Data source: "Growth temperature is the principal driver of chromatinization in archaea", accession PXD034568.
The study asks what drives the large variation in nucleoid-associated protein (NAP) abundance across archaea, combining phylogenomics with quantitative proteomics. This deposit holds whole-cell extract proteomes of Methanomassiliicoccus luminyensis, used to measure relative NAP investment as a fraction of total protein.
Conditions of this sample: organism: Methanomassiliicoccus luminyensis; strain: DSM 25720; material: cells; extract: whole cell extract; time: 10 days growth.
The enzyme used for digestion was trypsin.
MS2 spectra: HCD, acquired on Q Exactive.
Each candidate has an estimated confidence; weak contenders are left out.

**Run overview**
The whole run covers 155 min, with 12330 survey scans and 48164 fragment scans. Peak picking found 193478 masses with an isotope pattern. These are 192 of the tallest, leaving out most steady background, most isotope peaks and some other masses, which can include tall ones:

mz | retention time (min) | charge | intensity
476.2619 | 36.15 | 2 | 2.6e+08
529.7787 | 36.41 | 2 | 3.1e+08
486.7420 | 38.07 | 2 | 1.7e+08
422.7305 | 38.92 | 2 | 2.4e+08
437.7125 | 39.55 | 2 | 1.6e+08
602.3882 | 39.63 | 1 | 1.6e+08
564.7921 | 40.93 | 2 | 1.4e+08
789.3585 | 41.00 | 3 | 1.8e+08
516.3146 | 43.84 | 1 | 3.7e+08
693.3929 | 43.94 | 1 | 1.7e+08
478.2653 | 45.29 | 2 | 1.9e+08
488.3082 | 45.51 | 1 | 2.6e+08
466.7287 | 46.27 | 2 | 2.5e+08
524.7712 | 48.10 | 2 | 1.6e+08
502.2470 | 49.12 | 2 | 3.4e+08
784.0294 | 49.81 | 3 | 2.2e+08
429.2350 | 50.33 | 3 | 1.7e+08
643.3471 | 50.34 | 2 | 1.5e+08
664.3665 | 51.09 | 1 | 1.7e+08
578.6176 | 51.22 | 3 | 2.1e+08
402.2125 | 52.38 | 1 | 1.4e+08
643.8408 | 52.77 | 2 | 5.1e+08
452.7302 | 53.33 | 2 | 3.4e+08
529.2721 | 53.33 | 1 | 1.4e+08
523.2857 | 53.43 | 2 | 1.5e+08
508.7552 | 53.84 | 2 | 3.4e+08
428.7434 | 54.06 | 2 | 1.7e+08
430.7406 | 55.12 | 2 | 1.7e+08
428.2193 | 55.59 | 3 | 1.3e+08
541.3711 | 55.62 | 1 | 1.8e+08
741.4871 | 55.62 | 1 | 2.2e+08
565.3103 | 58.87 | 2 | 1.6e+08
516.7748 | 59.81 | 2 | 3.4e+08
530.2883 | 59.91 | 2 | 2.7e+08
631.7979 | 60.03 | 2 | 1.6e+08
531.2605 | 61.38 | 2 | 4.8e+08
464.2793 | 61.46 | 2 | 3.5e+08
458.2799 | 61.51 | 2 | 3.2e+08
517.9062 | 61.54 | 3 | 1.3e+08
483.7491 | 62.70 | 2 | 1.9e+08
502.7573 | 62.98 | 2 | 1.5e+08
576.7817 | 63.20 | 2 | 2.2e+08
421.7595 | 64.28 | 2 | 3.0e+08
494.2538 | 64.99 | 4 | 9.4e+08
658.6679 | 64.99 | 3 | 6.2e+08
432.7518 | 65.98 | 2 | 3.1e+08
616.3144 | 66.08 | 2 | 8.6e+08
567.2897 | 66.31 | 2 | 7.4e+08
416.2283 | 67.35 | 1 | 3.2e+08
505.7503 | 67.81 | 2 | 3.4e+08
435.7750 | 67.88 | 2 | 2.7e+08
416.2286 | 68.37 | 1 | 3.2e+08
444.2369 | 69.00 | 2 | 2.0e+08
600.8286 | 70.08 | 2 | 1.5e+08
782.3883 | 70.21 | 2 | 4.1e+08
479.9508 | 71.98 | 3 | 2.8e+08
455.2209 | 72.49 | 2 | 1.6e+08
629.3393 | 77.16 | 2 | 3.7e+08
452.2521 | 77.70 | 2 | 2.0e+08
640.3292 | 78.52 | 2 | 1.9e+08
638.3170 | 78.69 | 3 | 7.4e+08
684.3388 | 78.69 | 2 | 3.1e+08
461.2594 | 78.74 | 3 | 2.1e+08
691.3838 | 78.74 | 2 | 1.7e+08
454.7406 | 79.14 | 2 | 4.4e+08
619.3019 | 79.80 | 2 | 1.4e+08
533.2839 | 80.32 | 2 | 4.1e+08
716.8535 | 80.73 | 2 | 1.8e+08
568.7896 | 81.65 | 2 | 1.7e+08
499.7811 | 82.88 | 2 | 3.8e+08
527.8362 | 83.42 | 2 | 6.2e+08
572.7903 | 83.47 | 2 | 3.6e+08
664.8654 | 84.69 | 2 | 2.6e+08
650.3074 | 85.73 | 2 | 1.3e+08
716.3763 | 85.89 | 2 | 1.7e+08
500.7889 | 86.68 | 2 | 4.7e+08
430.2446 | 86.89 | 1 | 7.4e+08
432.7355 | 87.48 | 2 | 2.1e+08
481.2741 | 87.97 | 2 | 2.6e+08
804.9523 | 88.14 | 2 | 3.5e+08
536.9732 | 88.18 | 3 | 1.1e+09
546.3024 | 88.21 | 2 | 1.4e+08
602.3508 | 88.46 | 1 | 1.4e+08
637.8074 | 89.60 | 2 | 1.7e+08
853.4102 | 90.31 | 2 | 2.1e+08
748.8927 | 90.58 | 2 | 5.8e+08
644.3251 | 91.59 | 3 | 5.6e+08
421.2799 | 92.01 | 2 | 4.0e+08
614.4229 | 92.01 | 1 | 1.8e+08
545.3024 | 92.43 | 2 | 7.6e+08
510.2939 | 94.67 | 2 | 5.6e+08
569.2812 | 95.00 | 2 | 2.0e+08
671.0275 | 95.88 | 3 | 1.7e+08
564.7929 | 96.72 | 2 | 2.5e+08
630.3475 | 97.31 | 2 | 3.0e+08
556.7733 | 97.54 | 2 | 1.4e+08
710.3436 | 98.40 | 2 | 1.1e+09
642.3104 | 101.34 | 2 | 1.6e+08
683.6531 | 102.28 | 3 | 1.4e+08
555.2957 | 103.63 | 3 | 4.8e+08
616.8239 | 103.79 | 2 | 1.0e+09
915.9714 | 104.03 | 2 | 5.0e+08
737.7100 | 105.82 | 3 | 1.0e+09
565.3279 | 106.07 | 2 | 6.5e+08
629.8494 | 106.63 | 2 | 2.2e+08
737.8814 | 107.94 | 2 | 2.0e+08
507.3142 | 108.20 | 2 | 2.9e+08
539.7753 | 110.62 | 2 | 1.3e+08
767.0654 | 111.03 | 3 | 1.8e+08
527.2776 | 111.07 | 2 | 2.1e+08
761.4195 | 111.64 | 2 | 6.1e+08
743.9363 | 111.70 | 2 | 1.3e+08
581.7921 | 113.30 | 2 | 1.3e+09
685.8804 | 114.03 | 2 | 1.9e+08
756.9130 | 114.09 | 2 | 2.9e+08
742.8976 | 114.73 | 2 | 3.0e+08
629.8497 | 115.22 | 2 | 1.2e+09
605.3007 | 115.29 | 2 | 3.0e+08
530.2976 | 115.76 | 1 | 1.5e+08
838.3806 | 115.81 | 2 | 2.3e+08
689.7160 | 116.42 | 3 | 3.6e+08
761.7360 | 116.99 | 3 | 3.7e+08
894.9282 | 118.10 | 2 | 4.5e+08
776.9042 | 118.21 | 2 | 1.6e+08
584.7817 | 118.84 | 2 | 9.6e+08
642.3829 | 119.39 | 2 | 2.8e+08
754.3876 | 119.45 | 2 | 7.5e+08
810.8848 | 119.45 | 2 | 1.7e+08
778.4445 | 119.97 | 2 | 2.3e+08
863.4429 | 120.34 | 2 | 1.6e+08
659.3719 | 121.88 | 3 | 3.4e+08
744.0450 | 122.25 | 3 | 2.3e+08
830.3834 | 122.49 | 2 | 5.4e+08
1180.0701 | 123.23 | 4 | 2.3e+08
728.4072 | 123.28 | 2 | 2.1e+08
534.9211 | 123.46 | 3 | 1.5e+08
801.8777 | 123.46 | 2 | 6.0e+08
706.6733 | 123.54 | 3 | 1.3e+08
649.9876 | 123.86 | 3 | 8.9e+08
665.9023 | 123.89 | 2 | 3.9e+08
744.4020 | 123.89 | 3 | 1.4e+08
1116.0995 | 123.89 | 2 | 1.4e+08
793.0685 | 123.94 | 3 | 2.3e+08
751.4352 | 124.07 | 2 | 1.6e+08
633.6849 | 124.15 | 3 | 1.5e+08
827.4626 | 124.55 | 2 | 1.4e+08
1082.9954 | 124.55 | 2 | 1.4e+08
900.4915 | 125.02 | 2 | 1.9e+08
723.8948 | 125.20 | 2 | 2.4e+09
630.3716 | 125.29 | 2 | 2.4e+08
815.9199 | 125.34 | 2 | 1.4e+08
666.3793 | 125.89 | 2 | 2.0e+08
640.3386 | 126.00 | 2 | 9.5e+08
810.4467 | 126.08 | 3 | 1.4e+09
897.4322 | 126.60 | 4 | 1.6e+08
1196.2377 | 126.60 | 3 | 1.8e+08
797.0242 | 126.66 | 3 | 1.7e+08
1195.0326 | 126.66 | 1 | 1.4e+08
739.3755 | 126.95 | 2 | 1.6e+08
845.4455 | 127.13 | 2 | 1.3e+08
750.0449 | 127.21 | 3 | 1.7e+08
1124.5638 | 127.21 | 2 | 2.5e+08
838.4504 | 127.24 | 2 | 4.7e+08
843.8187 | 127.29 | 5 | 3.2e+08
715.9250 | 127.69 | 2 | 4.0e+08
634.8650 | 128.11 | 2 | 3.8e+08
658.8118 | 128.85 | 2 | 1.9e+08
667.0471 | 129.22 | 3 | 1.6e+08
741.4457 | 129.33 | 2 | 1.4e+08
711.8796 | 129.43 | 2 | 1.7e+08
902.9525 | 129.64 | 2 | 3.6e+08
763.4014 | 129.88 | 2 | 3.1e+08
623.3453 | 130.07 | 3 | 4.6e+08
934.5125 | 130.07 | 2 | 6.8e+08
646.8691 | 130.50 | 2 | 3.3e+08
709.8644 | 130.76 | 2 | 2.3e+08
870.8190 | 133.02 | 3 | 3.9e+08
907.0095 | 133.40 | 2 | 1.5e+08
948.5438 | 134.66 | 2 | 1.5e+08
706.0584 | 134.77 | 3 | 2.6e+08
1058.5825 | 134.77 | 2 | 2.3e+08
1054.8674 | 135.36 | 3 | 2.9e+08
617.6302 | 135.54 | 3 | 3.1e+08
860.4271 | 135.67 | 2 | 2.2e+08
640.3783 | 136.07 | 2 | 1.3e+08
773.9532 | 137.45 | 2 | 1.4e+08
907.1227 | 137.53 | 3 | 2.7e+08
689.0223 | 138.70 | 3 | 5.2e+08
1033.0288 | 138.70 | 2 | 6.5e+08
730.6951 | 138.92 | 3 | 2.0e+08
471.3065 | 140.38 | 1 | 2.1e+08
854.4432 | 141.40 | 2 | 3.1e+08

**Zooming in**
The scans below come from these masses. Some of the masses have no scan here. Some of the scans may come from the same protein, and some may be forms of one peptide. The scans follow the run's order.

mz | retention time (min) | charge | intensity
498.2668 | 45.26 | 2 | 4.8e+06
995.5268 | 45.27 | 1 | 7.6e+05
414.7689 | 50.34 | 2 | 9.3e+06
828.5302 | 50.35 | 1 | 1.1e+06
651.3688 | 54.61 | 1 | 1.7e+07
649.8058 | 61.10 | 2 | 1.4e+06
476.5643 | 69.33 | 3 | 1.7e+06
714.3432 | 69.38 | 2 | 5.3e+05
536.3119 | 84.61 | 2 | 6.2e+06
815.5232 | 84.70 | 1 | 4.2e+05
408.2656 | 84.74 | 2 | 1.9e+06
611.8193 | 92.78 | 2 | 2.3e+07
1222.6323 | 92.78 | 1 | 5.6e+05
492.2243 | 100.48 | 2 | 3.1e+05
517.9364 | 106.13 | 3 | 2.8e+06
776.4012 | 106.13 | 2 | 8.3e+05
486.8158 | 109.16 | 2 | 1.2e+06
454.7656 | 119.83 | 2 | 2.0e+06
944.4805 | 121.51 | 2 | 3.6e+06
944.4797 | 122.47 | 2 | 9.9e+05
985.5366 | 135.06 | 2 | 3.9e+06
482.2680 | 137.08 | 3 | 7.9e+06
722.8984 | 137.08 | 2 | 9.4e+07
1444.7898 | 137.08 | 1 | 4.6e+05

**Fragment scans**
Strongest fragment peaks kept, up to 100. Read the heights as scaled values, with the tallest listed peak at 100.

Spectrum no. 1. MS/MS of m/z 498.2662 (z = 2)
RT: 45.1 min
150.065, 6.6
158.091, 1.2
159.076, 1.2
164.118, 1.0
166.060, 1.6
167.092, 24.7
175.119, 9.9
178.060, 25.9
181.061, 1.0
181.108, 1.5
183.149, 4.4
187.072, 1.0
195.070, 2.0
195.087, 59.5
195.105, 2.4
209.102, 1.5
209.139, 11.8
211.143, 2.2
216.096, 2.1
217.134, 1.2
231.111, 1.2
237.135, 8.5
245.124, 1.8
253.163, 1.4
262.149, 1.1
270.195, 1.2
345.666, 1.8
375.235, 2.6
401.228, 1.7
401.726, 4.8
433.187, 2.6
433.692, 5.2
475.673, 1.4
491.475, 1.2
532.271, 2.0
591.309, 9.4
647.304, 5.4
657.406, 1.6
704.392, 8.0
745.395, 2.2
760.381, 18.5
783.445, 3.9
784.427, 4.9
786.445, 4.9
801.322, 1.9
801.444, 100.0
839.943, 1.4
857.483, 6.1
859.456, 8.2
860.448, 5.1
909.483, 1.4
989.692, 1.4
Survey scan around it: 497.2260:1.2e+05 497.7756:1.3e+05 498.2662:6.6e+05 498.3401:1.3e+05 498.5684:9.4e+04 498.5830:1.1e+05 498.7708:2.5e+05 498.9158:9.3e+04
Putative peptide: GHPLSELSR - 98%
Peaks accounted for:
m/z 158.091: y1-NH3+
m/z 167.092: a2+
m/z 175.119: y1+
m/z 183.149: int PL-CO
m/z 195.087: b2+
m/z 211.143: int PL
m/z 245.124: y2-NH3+
m/z 262.149: y2+
m/z 375.235: y3+
m/z 401.228: y7++
m/z 591.309: y5+
m/z 704.392: y6+
m/z 784.427: y7-NH3+
m/z 801.444: y7+

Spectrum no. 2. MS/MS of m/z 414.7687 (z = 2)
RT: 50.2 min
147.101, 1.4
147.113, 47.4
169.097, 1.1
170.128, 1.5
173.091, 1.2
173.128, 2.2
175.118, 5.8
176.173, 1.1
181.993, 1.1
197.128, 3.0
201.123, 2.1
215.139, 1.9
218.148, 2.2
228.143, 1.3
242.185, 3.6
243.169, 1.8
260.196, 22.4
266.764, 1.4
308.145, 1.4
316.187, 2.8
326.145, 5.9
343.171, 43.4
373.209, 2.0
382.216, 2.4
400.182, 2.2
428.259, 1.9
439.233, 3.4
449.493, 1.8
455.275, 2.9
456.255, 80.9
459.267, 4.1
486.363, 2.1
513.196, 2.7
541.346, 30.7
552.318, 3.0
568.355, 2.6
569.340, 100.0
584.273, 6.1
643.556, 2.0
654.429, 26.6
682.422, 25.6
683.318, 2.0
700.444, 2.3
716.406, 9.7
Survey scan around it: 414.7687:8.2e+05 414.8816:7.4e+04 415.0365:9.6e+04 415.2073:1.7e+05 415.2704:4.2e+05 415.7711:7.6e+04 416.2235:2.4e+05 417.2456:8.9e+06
Putative peptide: RADLILK - 95%
Peaks accounted for:
m/z 147.113: y1+
m/z 228.143: b2+
m/z 242.185: y2-H2O+
m/z 243.169: y2-NH3+
m/z 260.196: y2+
m/z 326.145: b3-NH3+
m/z 343.171: b3+
m/z 428.259: a4+
m/z 439.233: b4-NH3+
m/z 456.255: b4+
m/z 486.363: y4+
m/z 541.346: a5+
m/z 552.318: b5-NH3+
m/z 569.340: b5+
m/z 654.429: a6+
m/z 682.422: b6+

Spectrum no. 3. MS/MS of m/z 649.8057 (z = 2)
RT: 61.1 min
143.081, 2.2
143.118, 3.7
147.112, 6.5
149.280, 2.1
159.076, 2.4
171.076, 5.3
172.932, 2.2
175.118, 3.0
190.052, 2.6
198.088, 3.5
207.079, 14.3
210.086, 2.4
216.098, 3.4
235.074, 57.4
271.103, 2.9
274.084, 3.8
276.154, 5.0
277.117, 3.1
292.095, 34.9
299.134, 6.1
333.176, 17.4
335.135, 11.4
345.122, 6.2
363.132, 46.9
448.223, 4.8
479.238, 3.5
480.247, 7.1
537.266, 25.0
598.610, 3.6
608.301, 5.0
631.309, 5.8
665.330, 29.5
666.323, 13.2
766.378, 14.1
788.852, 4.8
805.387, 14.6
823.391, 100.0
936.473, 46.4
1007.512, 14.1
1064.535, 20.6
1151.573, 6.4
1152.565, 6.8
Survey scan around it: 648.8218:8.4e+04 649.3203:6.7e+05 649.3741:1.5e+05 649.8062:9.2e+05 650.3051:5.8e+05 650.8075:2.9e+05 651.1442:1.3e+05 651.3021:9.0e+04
Putative peptide: M(ox)SGAIGTGAGFADK - 99%
Peaks accounted for:
m/z 147.112: y1+
m/z 159.076: int GT
m/z 171.076: b2-CH4SO+
m/z 198.088: int SGA-H2O
m/z 207.079: a2+
m/z 216.098: int SGA
m/z 235.074: b2+
m/z 274.084: b3-H2O+
m/z 292.095: b3+
m/z 299.134: b4-CH4SO+
m/z 333.176: y3+
m/z 335.135: a4+
m/z 345.122: b4-H2O+
m/z 363.132: b4+
m/z 480.247: y4+
m/z 537.266: y5+
m/z 608.301: y6+
m/z 665.330: y7+
m/z 766.378: y8+
m/z 805.387: y9-H2O+
m/z 823.391: y9+
m/z 936.473: y10+
m/z 1007.512: y11+
m/z 1064.535: y12+
m/z 1151.573: y13+

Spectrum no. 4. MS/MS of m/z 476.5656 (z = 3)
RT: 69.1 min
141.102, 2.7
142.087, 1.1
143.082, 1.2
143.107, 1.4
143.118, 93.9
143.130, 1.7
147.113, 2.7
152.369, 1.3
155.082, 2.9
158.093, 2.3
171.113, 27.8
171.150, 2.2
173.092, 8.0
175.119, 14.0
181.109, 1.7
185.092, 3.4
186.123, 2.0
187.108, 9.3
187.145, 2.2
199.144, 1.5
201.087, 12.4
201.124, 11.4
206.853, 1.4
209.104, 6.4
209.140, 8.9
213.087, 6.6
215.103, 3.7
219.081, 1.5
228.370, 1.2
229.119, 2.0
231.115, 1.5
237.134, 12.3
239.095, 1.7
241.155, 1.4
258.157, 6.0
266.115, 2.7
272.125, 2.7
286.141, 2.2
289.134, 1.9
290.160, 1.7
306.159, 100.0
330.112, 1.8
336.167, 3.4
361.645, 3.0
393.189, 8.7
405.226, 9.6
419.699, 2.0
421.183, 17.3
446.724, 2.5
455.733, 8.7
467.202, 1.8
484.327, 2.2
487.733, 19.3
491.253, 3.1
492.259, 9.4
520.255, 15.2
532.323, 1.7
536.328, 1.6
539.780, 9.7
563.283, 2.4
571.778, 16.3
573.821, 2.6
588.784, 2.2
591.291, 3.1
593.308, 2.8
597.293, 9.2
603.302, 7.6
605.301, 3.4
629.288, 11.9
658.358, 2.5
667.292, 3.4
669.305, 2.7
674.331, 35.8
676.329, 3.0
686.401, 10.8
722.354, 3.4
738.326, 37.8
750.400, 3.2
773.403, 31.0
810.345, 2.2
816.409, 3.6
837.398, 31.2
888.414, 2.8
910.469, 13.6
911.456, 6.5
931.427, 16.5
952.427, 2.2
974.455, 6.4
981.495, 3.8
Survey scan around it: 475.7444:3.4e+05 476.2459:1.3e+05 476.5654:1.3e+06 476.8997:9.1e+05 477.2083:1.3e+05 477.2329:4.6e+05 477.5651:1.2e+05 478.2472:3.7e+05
Putative peptide: AVDPAHVAM(ox)VDMR - 99%
Peaks accounted for:
m/z 143.118: a2+
m/z 158.093: y1-NH3+
m/z 171.113: b2+
m/z 175.119: y1+
m/z 181.109: int AH-CO
m/z 185.092: int DP-CO
m/z 187.108: int VD-CO
m/z 209.104: int AH
m/z 209.140: int HV-CO
m/z 213.087: int DP
m/z 215.103: int VD
m/z 219.081: int AM(ox)
m/z 237.134: int HV
m/z 286.141: b3+
m/z 289.134: y2-NH3+
m/z 306.159: y2+
m/z 405.226: int PAHV
m/z 421.183: y3+
m/z 455.733: y8-CH4SO++
m/z 487.733: y8++
m/z 520.255: y4+
m/z 539.780: y10-CH4SO++
m/z 571.778: y10++
m/z 591.291: b6+
m/z 597.293: y11-CH4SO++
m/z 629.288: y11++
m/z 667.292: y5+
m/z 674.331: y6-CH4SO+
m/z 738.326: y6+
m/z 773.403: y7-CH4SO+
m/z 837.398: y7+
m/z 974.455: y8+
m/z 981.495: y9-CH4SO+

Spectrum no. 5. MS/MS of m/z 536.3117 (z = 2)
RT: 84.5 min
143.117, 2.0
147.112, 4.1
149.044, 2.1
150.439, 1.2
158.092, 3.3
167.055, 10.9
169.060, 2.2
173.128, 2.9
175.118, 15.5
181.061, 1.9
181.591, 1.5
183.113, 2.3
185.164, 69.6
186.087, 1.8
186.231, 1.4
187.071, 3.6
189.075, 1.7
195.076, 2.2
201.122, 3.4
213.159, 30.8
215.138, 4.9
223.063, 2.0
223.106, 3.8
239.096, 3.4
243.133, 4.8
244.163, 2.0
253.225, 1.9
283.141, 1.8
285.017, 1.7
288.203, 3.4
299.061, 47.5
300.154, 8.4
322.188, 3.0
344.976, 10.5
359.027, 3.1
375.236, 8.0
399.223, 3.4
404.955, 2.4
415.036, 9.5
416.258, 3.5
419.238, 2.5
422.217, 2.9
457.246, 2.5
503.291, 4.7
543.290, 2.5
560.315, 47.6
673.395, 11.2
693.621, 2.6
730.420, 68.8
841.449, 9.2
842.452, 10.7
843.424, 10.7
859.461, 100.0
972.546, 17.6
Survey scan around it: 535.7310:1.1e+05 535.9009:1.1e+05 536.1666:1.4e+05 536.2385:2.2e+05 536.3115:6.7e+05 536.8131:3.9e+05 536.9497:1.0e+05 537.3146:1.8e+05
Putative peptide: VLEGLGQSLR - 99%
Peaks accounted for:
m/z 158.092: y1-NH3+
m/z 169.060: int EG-H2O
m/z 173.128: int SL-CO
m/z 175.118: y1+
m/z 183.113: int SL-H2O
m/z 185.164: a2+
m/z 186.087: int GQ
m/z 187.071: int EG
m/z 201.122: int SL
m/z 213.159: b2+
m/z 215.138: int LE-CO
m/z 243.133: int LE
m/z 288.203: y2+
m/z 300.154: int LEG
m/z 375.236: y3+
m/z 399.223: b4+
m/z 503.291: y4+
m/z 543.290: y5-NH3+
m/z 560.315: y5+
m/z 673.395: y6+
m/z 730.420: y7+
m/z 841.449: y8-H2O+
m/z 859.461: y8+
m/z 972.546: y9+

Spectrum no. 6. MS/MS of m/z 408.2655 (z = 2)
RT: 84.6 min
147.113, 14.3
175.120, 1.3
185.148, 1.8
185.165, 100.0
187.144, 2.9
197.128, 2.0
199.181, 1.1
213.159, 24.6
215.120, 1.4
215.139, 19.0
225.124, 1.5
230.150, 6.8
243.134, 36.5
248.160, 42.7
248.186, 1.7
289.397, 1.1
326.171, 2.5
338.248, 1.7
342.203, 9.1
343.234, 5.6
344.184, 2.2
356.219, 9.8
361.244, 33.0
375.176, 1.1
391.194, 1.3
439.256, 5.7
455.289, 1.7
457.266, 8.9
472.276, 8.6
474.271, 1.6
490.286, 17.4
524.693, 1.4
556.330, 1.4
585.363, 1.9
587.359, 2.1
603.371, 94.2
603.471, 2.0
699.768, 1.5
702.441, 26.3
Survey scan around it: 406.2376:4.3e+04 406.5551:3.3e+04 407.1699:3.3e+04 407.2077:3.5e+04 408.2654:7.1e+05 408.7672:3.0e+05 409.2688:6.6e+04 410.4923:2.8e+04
Putative peptide: LVLELTK - 99%
Peaks accounted for:
m/z 147.113: y1+
m/z 185.165: a2+
m/z 187.144: int LT-CO
m/z 197.128: int LT-H2O
m/z 213.159: b2+
m/z 215.139: int LT
m/z 225.124: int LE-H2O
m/z 230.150: y2-H2O+
m/z 243.134: int LE
m/z 248.160: y2+
m/z 342.203: int VLE
m/z 343.234: y3-H2O+
m/z 356.219: int LEL
m/z 361.244: y3+
m/z 455.289: b4+
m/z 457.266: int LELT
m/z 472.276: y4-H2O+
m/z 490.286: y4+
m/z 585.363: y5-H2O+
m/z 603.371: y5+
m/z 702.441: y6+

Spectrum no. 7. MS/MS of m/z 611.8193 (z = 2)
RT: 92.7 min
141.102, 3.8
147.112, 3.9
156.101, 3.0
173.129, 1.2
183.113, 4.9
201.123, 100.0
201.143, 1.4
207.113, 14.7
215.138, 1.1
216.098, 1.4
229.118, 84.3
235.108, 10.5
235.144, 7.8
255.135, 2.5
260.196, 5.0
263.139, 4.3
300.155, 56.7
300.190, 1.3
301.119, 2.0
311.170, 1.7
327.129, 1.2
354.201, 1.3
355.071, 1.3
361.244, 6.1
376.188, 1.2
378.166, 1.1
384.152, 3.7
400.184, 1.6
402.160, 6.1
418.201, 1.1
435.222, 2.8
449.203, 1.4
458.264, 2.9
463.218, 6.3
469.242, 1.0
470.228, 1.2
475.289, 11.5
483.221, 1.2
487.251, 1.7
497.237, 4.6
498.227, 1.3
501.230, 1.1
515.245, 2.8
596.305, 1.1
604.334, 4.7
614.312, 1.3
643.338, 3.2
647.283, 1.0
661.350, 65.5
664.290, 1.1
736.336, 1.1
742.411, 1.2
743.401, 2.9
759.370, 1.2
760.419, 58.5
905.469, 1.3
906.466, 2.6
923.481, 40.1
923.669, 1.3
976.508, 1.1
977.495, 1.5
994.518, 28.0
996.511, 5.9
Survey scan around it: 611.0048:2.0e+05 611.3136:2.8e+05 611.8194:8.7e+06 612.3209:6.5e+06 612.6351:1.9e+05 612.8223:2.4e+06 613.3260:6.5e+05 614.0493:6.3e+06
Putative peptide: DLAYVGENTLK - 99%
Peaks accounted for:
m/z 147.112: y1+
m/z 201.123: a2+
m/z 207.113: int AY-CO
m/z 215.138: int TL
m/z 216.098: int NT
m/z 229.118: b2+
m/z 235.108: int AY
m/z 235.144: int YV-CO
m/z 260.196: y2+
m/z 263.139: int YV
m/z 300.155: b3+
m/z 361.244: y3+
m/z 400.184: int VGEN
m/z 402.160: int GENT
m/z 435.222: a4+
m/z 449.203: int YVGE
m/z 458.264: y4-NH3+
m/z 463.218: b4+
m/z 475.289: y4+
m/z 604.334: y5+
m/z 643.338: y6-H2O+
m/z 661.350: y6+
m/z 742.411: y7-H2O+
m/z 760.419: y7+
m/z 905.469: y8-H2O+
m/z 923.481: y8+
m/z 976.508: y9-H2O+
m/z 977.495: y9-NH3+
m/z 994.518: y9+

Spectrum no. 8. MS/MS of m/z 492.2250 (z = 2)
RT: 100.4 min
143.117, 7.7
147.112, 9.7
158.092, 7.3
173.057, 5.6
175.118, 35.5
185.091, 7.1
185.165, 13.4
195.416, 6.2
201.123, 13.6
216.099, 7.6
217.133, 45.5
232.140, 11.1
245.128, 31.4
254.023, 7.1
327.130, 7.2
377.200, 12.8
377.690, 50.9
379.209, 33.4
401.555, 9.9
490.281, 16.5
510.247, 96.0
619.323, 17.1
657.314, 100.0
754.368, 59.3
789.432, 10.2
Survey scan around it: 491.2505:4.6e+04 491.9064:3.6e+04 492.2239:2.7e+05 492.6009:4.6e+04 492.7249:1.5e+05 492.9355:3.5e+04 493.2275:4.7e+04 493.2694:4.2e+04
Putative peptide: GGDPFMFGR - 99%
Peaks accounted for:
m/z 158.092: y1-NH3+
m/z 173.057: int GD
m/z 175.118: y1+
m/z 217.133: int PF-CO
m/z 232.140: y2+
m/z 245.128: int PF
m/z 327.130: b4+
m/z 377.690: y6++
m/z 379.209: y3+
m/z 510.247: y4+
m/z 657.314: y5+
m/z 754.368: y6+

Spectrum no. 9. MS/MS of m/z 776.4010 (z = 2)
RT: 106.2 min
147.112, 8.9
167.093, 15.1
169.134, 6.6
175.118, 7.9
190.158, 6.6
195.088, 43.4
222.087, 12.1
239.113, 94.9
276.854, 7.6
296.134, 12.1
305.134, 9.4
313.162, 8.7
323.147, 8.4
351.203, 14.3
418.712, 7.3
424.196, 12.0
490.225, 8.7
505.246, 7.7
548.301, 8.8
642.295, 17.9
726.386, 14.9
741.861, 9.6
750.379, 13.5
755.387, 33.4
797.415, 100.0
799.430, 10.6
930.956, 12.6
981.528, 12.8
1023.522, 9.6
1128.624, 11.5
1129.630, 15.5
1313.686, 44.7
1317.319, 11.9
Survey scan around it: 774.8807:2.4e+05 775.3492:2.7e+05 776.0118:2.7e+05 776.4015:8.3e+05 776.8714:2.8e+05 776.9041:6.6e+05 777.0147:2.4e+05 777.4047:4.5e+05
Putative peptide: THGQFAIPTTFGFK - 99%
Peaks accounted for:
m/z 147.112: y1+
m/z 167.093: int HG-CO
m/z 195.088: int HG
m/z 239.113: b2+
m/z 296.134: b3+
m/z 323.147: int HGQ
m/z 351.203: y3+
m/z 424.196: b4+
m/z 642.295: b6+
m/z 755.387: b7+
m/z 797.415: y7+
m/z 981.528: y9+
m/z 1128.624: y10+
m/z 1129.630: y10+ iso1
m/z 1313.686: y12+

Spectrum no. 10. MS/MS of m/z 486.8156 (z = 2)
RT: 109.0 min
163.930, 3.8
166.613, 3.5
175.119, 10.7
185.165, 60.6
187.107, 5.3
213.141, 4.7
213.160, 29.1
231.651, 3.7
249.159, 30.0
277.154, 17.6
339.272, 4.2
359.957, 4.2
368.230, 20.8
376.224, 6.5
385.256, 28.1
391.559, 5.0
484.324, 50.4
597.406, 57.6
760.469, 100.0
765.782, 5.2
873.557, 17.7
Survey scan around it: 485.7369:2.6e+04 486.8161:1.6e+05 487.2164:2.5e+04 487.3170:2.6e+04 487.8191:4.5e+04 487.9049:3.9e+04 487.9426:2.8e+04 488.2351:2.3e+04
Putative peptide: VIYIVPLR - 99%
Peaks accounted for:
m/z 175.119: y1+
m/z 185.165: a2+
m/z 213.160: b2+
m/z 249.159: int IY-CO
m/z 277.154: int IY
m/z 368.230: y3-NH3+
m/z 376.224: b3+
m/z 385.256: y3+
m/z 484.324: y4+
m/z 597.406: y5+
m/z 760.469: y6+
m/z 873.557: y7+

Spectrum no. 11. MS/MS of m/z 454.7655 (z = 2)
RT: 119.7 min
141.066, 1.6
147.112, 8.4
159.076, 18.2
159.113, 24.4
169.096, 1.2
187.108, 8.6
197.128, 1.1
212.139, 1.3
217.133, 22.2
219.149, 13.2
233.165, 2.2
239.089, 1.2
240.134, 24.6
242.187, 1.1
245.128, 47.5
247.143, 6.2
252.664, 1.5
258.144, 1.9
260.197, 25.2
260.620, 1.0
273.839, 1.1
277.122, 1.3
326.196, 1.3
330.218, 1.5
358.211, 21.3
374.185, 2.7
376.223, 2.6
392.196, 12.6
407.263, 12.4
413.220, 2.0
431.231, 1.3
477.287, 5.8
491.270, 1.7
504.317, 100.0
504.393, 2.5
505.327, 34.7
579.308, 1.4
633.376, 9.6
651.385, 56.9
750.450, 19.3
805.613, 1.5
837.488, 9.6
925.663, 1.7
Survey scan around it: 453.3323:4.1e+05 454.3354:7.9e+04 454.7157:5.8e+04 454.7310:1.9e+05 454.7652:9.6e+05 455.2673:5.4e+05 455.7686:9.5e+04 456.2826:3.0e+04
Putative peptide: ASVFPFLK - 99%
Peaks accounted for:
m/z 141.066: b2-H2O+
m/z 147.112: y1+
m/z 159.076: b2+
m/z 159.113: int SV-CO
m/z 169.096: int SV-H2O
m/z 187.108: int SV
m/z 217.133: int FP-CO
m/z 219.149: int VF-CO
m/z 240.134: b3-H2O+
m/z 242.187: y2-H2O+
m/z 245.128: int FP
m/z 247.143: int VF
m/z 252.664: y4++
m/z 258.144: b3+
m/z 260.197: y2+
m/z 326.196: y5++
m/z 358.211: int PFL
m/z 392.196: int FPF
m/z 407.263: y3+
m/z 431.231: int SVFP
m/z 504.317: y4+
m/z 651.385: y5+
m/z 750.450: y6+
m/z 837.488: y7+

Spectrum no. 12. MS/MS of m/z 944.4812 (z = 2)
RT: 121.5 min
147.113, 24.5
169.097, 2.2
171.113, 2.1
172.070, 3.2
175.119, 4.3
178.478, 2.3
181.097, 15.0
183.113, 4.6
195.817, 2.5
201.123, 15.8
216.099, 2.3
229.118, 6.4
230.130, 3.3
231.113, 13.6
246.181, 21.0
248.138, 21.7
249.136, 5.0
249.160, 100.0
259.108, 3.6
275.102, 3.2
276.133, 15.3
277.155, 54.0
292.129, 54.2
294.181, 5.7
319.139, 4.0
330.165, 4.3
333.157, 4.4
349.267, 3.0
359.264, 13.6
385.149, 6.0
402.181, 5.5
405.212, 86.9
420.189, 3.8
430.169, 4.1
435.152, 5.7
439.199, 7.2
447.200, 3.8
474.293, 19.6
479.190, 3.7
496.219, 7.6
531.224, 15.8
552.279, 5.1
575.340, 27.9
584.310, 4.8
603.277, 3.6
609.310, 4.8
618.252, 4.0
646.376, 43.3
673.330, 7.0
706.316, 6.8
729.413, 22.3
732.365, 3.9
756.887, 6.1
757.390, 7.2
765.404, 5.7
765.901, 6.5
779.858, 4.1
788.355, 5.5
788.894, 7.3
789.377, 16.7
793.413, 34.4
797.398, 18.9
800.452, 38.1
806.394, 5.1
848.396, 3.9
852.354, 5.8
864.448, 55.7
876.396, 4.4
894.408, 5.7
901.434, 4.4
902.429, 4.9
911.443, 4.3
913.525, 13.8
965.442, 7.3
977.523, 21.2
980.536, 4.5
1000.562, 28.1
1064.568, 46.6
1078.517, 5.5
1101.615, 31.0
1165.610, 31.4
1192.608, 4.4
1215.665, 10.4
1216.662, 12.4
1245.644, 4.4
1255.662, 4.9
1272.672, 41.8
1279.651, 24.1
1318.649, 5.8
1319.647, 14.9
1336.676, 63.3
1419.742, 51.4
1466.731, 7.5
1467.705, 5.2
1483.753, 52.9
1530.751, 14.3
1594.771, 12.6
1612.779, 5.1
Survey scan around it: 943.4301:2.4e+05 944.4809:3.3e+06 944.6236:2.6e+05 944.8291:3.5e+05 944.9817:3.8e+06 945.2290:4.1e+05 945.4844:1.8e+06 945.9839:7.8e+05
Putative peptide: IYQFGNTSLSMATDIVK - 99%
Peaks accounted for:
m/z 147.113: y1+
m/z 172.070: int GN
m/z 183.113: int SL-H2O
m/z 201.123: int SL
m/z 216.099: int NT
m/z 229.118: int DI
m/z 246.181: y2+
m/z 248.138: int QF-CO
m/z 249.160: a2+
m/z 276.133: int QF
m/z 277.155: b2+
m/z 292.129: int YQ
m/z 319.139: int FGN
m/z 330.165: int TDI
m/z 333.157: int QFG
m/z 359.264: y3+
m/z 405.212: b3+
m/z 420.189: int FGNT
m/z 439.199: int YQF
m/z 447.200: int QFGN
m/z 474.293: y4+
m/z 496.219: int YQFG
m/z 552.279: b4+
m/z 575.340: y5+
m/z 609.310: b5+
m/z 646.376: y6+
m/z 706.316: b6-NH3+
m/z 797.398: y15-H2O++
m/z 806.394: y15++
m/z 864.448: y8+
m/z 894.408: b8-NH3+
m/z 977.523: y9+
m/z 1064.568: y10+
m/z 1165.610: y11+
m/z 1279.651: y12+
m/z 1318.649: y13-H2O+
m/z 1319.647: y13-NH3+
m/z 1336.676: y13+
m/z 1466.731: y14-NH3+
m/z 1483.753: y14+
m/z 1594.771: y15-NH3+

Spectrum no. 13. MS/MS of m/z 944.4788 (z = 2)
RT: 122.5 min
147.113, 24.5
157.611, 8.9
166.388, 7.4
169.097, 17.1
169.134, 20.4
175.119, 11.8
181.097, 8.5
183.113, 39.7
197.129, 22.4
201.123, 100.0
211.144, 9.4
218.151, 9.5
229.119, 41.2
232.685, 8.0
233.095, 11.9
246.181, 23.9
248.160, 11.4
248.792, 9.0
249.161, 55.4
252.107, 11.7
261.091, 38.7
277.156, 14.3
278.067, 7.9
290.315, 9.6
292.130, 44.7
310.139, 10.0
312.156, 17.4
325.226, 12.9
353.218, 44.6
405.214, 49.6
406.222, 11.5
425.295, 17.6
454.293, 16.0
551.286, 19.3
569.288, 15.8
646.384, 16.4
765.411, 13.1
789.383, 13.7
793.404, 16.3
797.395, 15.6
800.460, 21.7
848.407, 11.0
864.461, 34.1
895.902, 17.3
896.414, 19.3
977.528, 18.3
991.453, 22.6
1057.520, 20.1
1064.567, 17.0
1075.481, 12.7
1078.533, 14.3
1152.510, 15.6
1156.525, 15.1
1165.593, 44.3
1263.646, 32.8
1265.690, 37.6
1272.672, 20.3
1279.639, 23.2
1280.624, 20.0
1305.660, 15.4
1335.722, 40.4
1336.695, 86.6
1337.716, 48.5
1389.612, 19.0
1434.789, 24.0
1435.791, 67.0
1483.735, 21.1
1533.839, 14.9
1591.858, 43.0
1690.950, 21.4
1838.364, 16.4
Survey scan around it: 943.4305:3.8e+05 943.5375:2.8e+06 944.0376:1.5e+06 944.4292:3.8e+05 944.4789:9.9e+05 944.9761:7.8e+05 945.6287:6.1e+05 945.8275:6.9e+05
Same precursor as scan 12. Shared peaks include that scan's y6+, y8+, y9+, y10+, y11+, y12+, y13+ and y14+.
Putative peptide: IYQFGNTSLSMATDIVK - 99%
Peaks accounted for:
m/z 147.113: y1+
m/z 246.181: y2+
m/z 249.161: a2+
m/z 277.156: b2+
m/z 405.214: b3+
m/z 646.384: y6+
m/z 797.395: y15-H2O++
m/z 864.461: y8+
m/z 977.528: y9+
m/z 1064.567: y10+
m/z 1165.593: y11+
m/z 1279.639: y12+
m/z 1336.695: y13+
m/z 1483.735: y14+

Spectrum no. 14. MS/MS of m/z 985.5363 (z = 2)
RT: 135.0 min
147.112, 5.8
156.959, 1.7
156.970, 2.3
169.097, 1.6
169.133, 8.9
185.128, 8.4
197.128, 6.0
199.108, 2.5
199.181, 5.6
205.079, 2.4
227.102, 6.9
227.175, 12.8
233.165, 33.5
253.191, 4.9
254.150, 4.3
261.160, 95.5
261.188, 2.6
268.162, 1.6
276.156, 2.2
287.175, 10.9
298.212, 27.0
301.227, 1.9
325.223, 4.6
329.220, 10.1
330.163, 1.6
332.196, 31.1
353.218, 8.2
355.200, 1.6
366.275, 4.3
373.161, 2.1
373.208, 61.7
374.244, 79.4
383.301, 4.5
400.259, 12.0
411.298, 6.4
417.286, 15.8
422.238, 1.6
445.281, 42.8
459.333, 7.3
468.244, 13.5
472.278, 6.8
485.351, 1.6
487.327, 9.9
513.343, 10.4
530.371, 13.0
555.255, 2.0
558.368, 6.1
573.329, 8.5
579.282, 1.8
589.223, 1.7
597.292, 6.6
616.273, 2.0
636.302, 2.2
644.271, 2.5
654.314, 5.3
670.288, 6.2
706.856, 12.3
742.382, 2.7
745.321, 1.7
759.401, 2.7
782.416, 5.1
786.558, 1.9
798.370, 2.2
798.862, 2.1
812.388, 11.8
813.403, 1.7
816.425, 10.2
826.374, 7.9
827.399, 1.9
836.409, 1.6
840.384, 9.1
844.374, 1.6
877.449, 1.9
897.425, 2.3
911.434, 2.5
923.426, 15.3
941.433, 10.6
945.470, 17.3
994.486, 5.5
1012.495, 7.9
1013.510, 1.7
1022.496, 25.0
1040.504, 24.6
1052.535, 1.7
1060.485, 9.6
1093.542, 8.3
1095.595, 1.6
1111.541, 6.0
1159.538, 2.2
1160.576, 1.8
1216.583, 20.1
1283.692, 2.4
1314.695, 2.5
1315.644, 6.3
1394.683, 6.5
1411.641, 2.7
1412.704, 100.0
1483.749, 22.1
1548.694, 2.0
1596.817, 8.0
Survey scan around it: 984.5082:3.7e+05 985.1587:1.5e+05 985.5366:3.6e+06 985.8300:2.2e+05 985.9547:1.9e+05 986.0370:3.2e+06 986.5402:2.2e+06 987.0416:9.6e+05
Putative peptide: no peptide assigned

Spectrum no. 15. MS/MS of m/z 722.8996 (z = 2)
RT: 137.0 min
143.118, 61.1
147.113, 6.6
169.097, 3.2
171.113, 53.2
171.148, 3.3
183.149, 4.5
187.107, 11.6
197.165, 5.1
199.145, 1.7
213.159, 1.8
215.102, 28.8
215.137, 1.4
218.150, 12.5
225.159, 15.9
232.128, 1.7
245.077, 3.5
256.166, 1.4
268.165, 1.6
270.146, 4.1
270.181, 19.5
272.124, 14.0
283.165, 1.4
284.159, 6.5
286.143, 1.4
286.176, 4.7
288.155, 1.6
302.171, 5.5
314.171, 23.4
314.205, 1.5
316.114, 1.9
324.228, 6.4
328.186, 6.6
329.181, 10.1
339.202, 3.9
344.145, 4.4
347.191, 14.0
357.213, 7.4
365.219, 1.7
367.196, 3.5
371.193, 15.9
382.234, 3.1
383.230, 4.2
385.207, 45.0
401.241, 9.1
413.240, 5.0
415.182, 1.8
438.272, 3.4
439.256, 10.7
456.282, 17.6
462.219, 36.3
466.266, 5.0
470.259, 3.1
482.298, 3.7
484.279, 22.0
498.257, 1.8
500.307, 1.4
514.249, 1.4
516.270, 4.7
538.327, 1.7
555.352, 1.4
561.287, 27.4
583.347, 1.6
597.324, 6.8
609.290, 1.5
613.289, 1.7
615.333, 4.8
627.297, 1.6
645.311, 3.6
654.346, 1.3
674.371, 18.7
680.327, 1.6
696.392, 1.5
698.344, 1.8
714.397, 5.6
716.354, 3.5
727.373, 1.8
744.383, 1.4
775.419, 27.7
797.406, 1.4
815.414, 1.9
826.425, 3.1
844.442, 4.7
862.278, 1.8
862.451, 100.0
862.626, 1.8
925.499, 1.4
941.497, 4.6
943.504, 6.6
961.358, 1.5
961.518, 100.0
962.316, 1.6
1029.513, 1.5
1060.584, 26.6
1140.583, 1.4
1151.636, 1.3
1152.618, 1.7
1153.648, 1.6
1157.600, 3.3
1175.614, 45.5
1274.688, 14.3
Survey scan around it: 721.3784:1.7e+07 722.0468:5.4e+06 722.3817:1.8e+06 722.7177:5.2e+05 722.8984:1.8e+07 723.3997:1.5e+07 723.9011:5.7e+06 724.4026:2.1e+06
Putative peptide: GIVDVVSTLVDEAK - 99%
Peaks accounted for:
m/z 143.118: a2+
m/z 147.113: y1+
m/z 169.097: int VS-H2O
m/z 171.113: b2+
m/z 171.148: int VV-CO
m/z 187.107: int VS
m/z 199.145: int VV
m/z 213.159: int IV
m/z 215.102: int VD
m/z 215.137: int TL
m/z 218.150: y2+
m/z 245.077: int DE
m/z 268.165: int VVS-H2O
m/z 270.146: int VST-H2O
m/z 270.181: b3+
m/z 284.159: int STL-H2O
m/z 286.176: int VVS
m/z 288.155: int VST
m/z 302.171: int STL
m/z 314.171: int VDV
m/z 314.205: int TLV
m/z 316.114: int DEA
m/z 328.186: int IVD
m/z 329.181: y3-H2O+
m/z 344.145: int VDE
m/z 347.191: y3+
m/z 357.213: a4+
m/z 367.196: b4-H2O+
m/z 385.207: b4+
m/z 401.241: int VSTL
m/z 413.240: int VDVV
m/z 415.182: int VDEA
m/z 456.282: a5+
m/z 462.219: y4+
m/z 466.266: b5-H2O+
m/z 484.279: b5+
m/z 555.352: a6+
m/z 561.287: y5+
m/z 583.347: b6+
m/z 674.371: y6+
m/z 775.419: y7+
m/z 844.442: y8-H2O+
m/z 862.451: y8+
m/z 943.504: y9-H2O+
m/z 961.518: y9+
m/z 1060.584: y10+
m/z 1157.600: y11-H2O+
m/z 1175.614: y11+
m/z 1274.688: y12+

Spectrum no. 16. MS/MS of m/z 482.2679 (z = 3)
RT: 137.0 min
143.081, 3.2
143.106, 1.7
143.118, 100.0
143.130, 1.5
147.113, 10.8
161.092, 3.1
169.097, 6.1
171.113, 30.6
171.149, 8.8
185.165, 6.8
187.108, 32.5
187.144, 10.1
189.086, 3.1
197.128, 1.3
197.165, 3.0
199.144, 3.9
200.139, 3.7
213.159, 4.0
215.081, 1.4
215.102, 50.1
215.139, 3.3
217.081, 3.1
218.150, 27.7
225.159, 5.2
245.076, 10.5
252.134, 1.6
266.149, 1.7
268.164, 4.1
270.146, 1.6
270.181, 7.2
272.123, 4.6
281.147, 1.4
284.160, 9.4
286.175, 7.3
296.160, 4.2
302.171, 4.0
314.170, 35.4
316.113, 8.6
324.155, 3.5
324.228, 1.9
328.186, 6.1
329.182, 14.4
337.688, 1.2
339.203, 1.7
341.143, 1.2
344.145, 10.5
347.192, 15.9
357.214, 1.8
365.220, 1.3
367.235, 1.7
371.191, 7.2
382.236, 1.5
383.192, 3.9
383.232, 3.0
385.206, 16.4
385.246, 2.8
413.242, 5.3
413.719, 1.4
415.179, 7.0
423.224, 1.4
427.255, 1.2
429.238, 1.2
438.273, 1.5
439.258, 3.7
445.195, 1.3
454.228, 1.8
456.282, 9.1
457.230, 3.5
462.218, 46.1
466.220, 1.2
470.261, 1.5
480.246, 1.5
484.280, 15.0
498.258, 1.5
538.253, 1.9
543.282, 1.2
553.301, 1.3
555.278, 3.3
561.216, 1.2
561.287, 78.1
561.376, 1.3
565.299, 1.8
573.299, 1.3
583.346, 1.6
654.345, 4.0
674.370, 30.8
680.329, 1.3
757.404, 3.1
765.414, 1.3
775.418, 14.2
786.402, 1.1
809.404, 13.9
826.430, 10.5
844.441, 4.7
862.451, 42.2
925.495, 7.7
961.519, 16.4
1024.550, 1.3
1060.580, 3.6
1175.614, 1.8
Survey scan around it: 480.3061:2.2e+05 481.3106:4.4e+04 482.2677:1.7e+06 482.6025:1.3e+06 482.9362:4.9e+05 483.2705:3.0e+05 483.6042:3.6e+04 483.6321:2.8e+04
The same neutral mass as scan 15, at another charge and at about the same time. The peaks in common include that scan's y4+, y5+, y6+, y7+, y8+, y9+, y10+ and y11+.
Putative peptide: GIVDVVSTLVDEAK - 99%
Peaks accounted for:
m/z 143.118: a2+
m/z 147.113: y1+
m/z 161.092: int ST-CO
m/z 169.097: int VS-H2O
m/z 171.113: b2+
m/z 171.149: int VV-CO
m/z 185.165: int IV-CO
m/z 187.108: int VS
m/z 187.144: int TL-CO
m/z 189.086: int ST
m/z 197.128: int TL-H2O
m/z 199.144: int VV
m/z 200.139: y2-H2O+
m/z 213.159: int IV
m/z 215.102: int VD
m/z 215.139: int TL
m/z 217.081: int DE-CO
m/z 218.150: y2+
m/z 245.076: int DE
m/z 268.164: int VVS-H2O
m/z 270.181: b3+
m/z 281.147: y5++
m/z 284.160: int STL-H2O
m/z 286.175: int VVS
m/z 302.171: int STL
m/z 314.170: int VDV
m/z 316.113: int DEA
m/z 328.186: int IVD
m/z 329.182: y3-H2O+
m/z 337.688: y6++
m/z 344.145: int VDE
m/z 347.192: y3+
m/z 357.214: a4+
m/z 385.206: b4+
m/z 413.242: int VDVV
m/z 415.179: int VDEA
m/z 427.255: int IVDV
m/z 445.195: y4-NH3+
m/z 456.282: a5+
m/z 457.230: int LVDE
m/z 462.218: y4+
m/z 484.280: b5+
m/z 561.287: y5+
m/z 583.346: b6+
m/z 674.370: y6+
m/z 757.404: y7-H2O+
m/z 775.418: y7+
m/z 844.441: y8-H2O+
m/z 862.451: y8+
m/z 961.519: y9+
m/z 1060.580: y10+
m/z 1175.614: y11+

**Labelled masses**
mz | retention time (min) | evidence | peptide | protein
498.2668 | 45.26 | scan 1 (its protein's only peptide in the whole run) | GHPLSELSR | Threonine--tRNA ligase editing subunit (R9T7L2) (rests on one peptide)
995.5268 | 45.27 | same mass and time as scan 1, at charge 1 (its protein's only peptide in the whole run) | GHPLSELSR | Threonine--tRNA ligase editing subunit (R9T7L2) (rests on one peptide)
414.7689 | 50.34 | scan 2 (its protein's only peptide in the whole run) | RADLILK | rpl13 (rests on one peptide)
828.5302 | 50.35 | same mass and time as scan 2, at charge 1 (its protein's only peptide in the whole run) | RADLILK | rpl13 (rests on one peptide)
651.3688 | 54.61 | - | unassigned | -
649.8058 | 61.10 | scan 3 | M(ox)SGAIGTGAGFADK | Adenylosuccinate lyase (R9T6S6)
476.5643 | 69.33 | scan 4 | AVDPAHVAM(ox)VDMR | pcn
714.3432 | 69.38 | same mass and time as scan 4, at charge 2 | AVDPAHVAM(ox)VDMR | pcn
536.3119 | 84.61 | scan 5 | VLEGLGQSLR | srp54
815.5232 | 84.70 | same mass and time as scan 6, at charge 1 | LVLELTK | srp54
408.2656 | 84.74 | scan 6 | LVLELTK | srp54
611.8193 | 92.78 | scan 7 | DLAYVGENTLK | Methyltransferase corrinoid activation protein (R9T8H3)
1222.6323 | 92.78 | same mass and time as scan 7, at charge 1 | DLAYVGENTLK | Methyltransferase corrinoid activation protein (R9T8H3)
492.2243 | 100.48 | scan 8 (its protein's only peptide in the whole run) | GGDPFMFGR | uroporphyrinogen-III C-methyltransferase (R9T8N7) (rests on one peptide)
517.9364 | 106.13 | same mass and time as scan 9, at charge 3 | THGQFAIPTTFGFK | Adenylosuccinate lyase (R9T6S6)
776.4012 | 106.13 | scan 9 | THGQFAIPTTFGFK | Adenylosuccinate lyase (R9T6S6)
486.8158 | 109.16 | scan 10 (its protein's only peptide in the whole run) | VIYIVPLR | hel308 (rests on one peptide)
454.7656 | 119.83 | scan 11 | ASVFPFLK | carB
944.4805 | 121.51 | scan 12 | IYQFGNTSLSMATDIVK | Methyltransferase corrinoid activation protein (R9T8H3)
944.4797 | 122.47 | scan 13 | IYQFGNTSLSMATDIVK | Methyltransferase corrinoid activation protein (R9T8H3)
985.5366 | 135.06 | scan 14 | unassigned | -
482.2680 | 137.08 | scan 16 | GIVDVVSTLVDEAK | pcn
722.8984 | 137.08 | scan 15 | GIVDVVSTLVDEAK | pcn
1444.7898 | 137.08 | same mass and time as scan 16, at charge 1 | GIVDVVSTLVDEAK | pcn

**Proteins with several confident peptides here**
- Scans 3 and 9: 2 peptides of Adenylosuccinate lyase (MMINT_10940, R9T6S6, Methanomassiliicoccus intestinalis). These scans cover residues 148-161 and 188-201 of its 453 residues.
- Scans 4, 15 and 16: 2 peptides of DNA polymerase sliding clamp (pcn, R9TC77, Methanomassiliicoccus intestinalis). These scans cover residues 13-26 and 38-50 of its 245 residues.
- Scans 5 and 6: 2 peptides of Signal recognition particle 54 kDa protein (srp54, R9TAK0, Methanomassiliicoccus intestinalis). These scans cover residues 2-11 and 48-54 of its 445 residues.
- Scans 7, 12 and 13: 2 peptides of Methyltransferase corrinoid activation protein (MMINT_05880, R9T8H3, Methanomassiliicoccus intestinalis). These scans cover residues 100-110 and 363-379 of its 544 residues.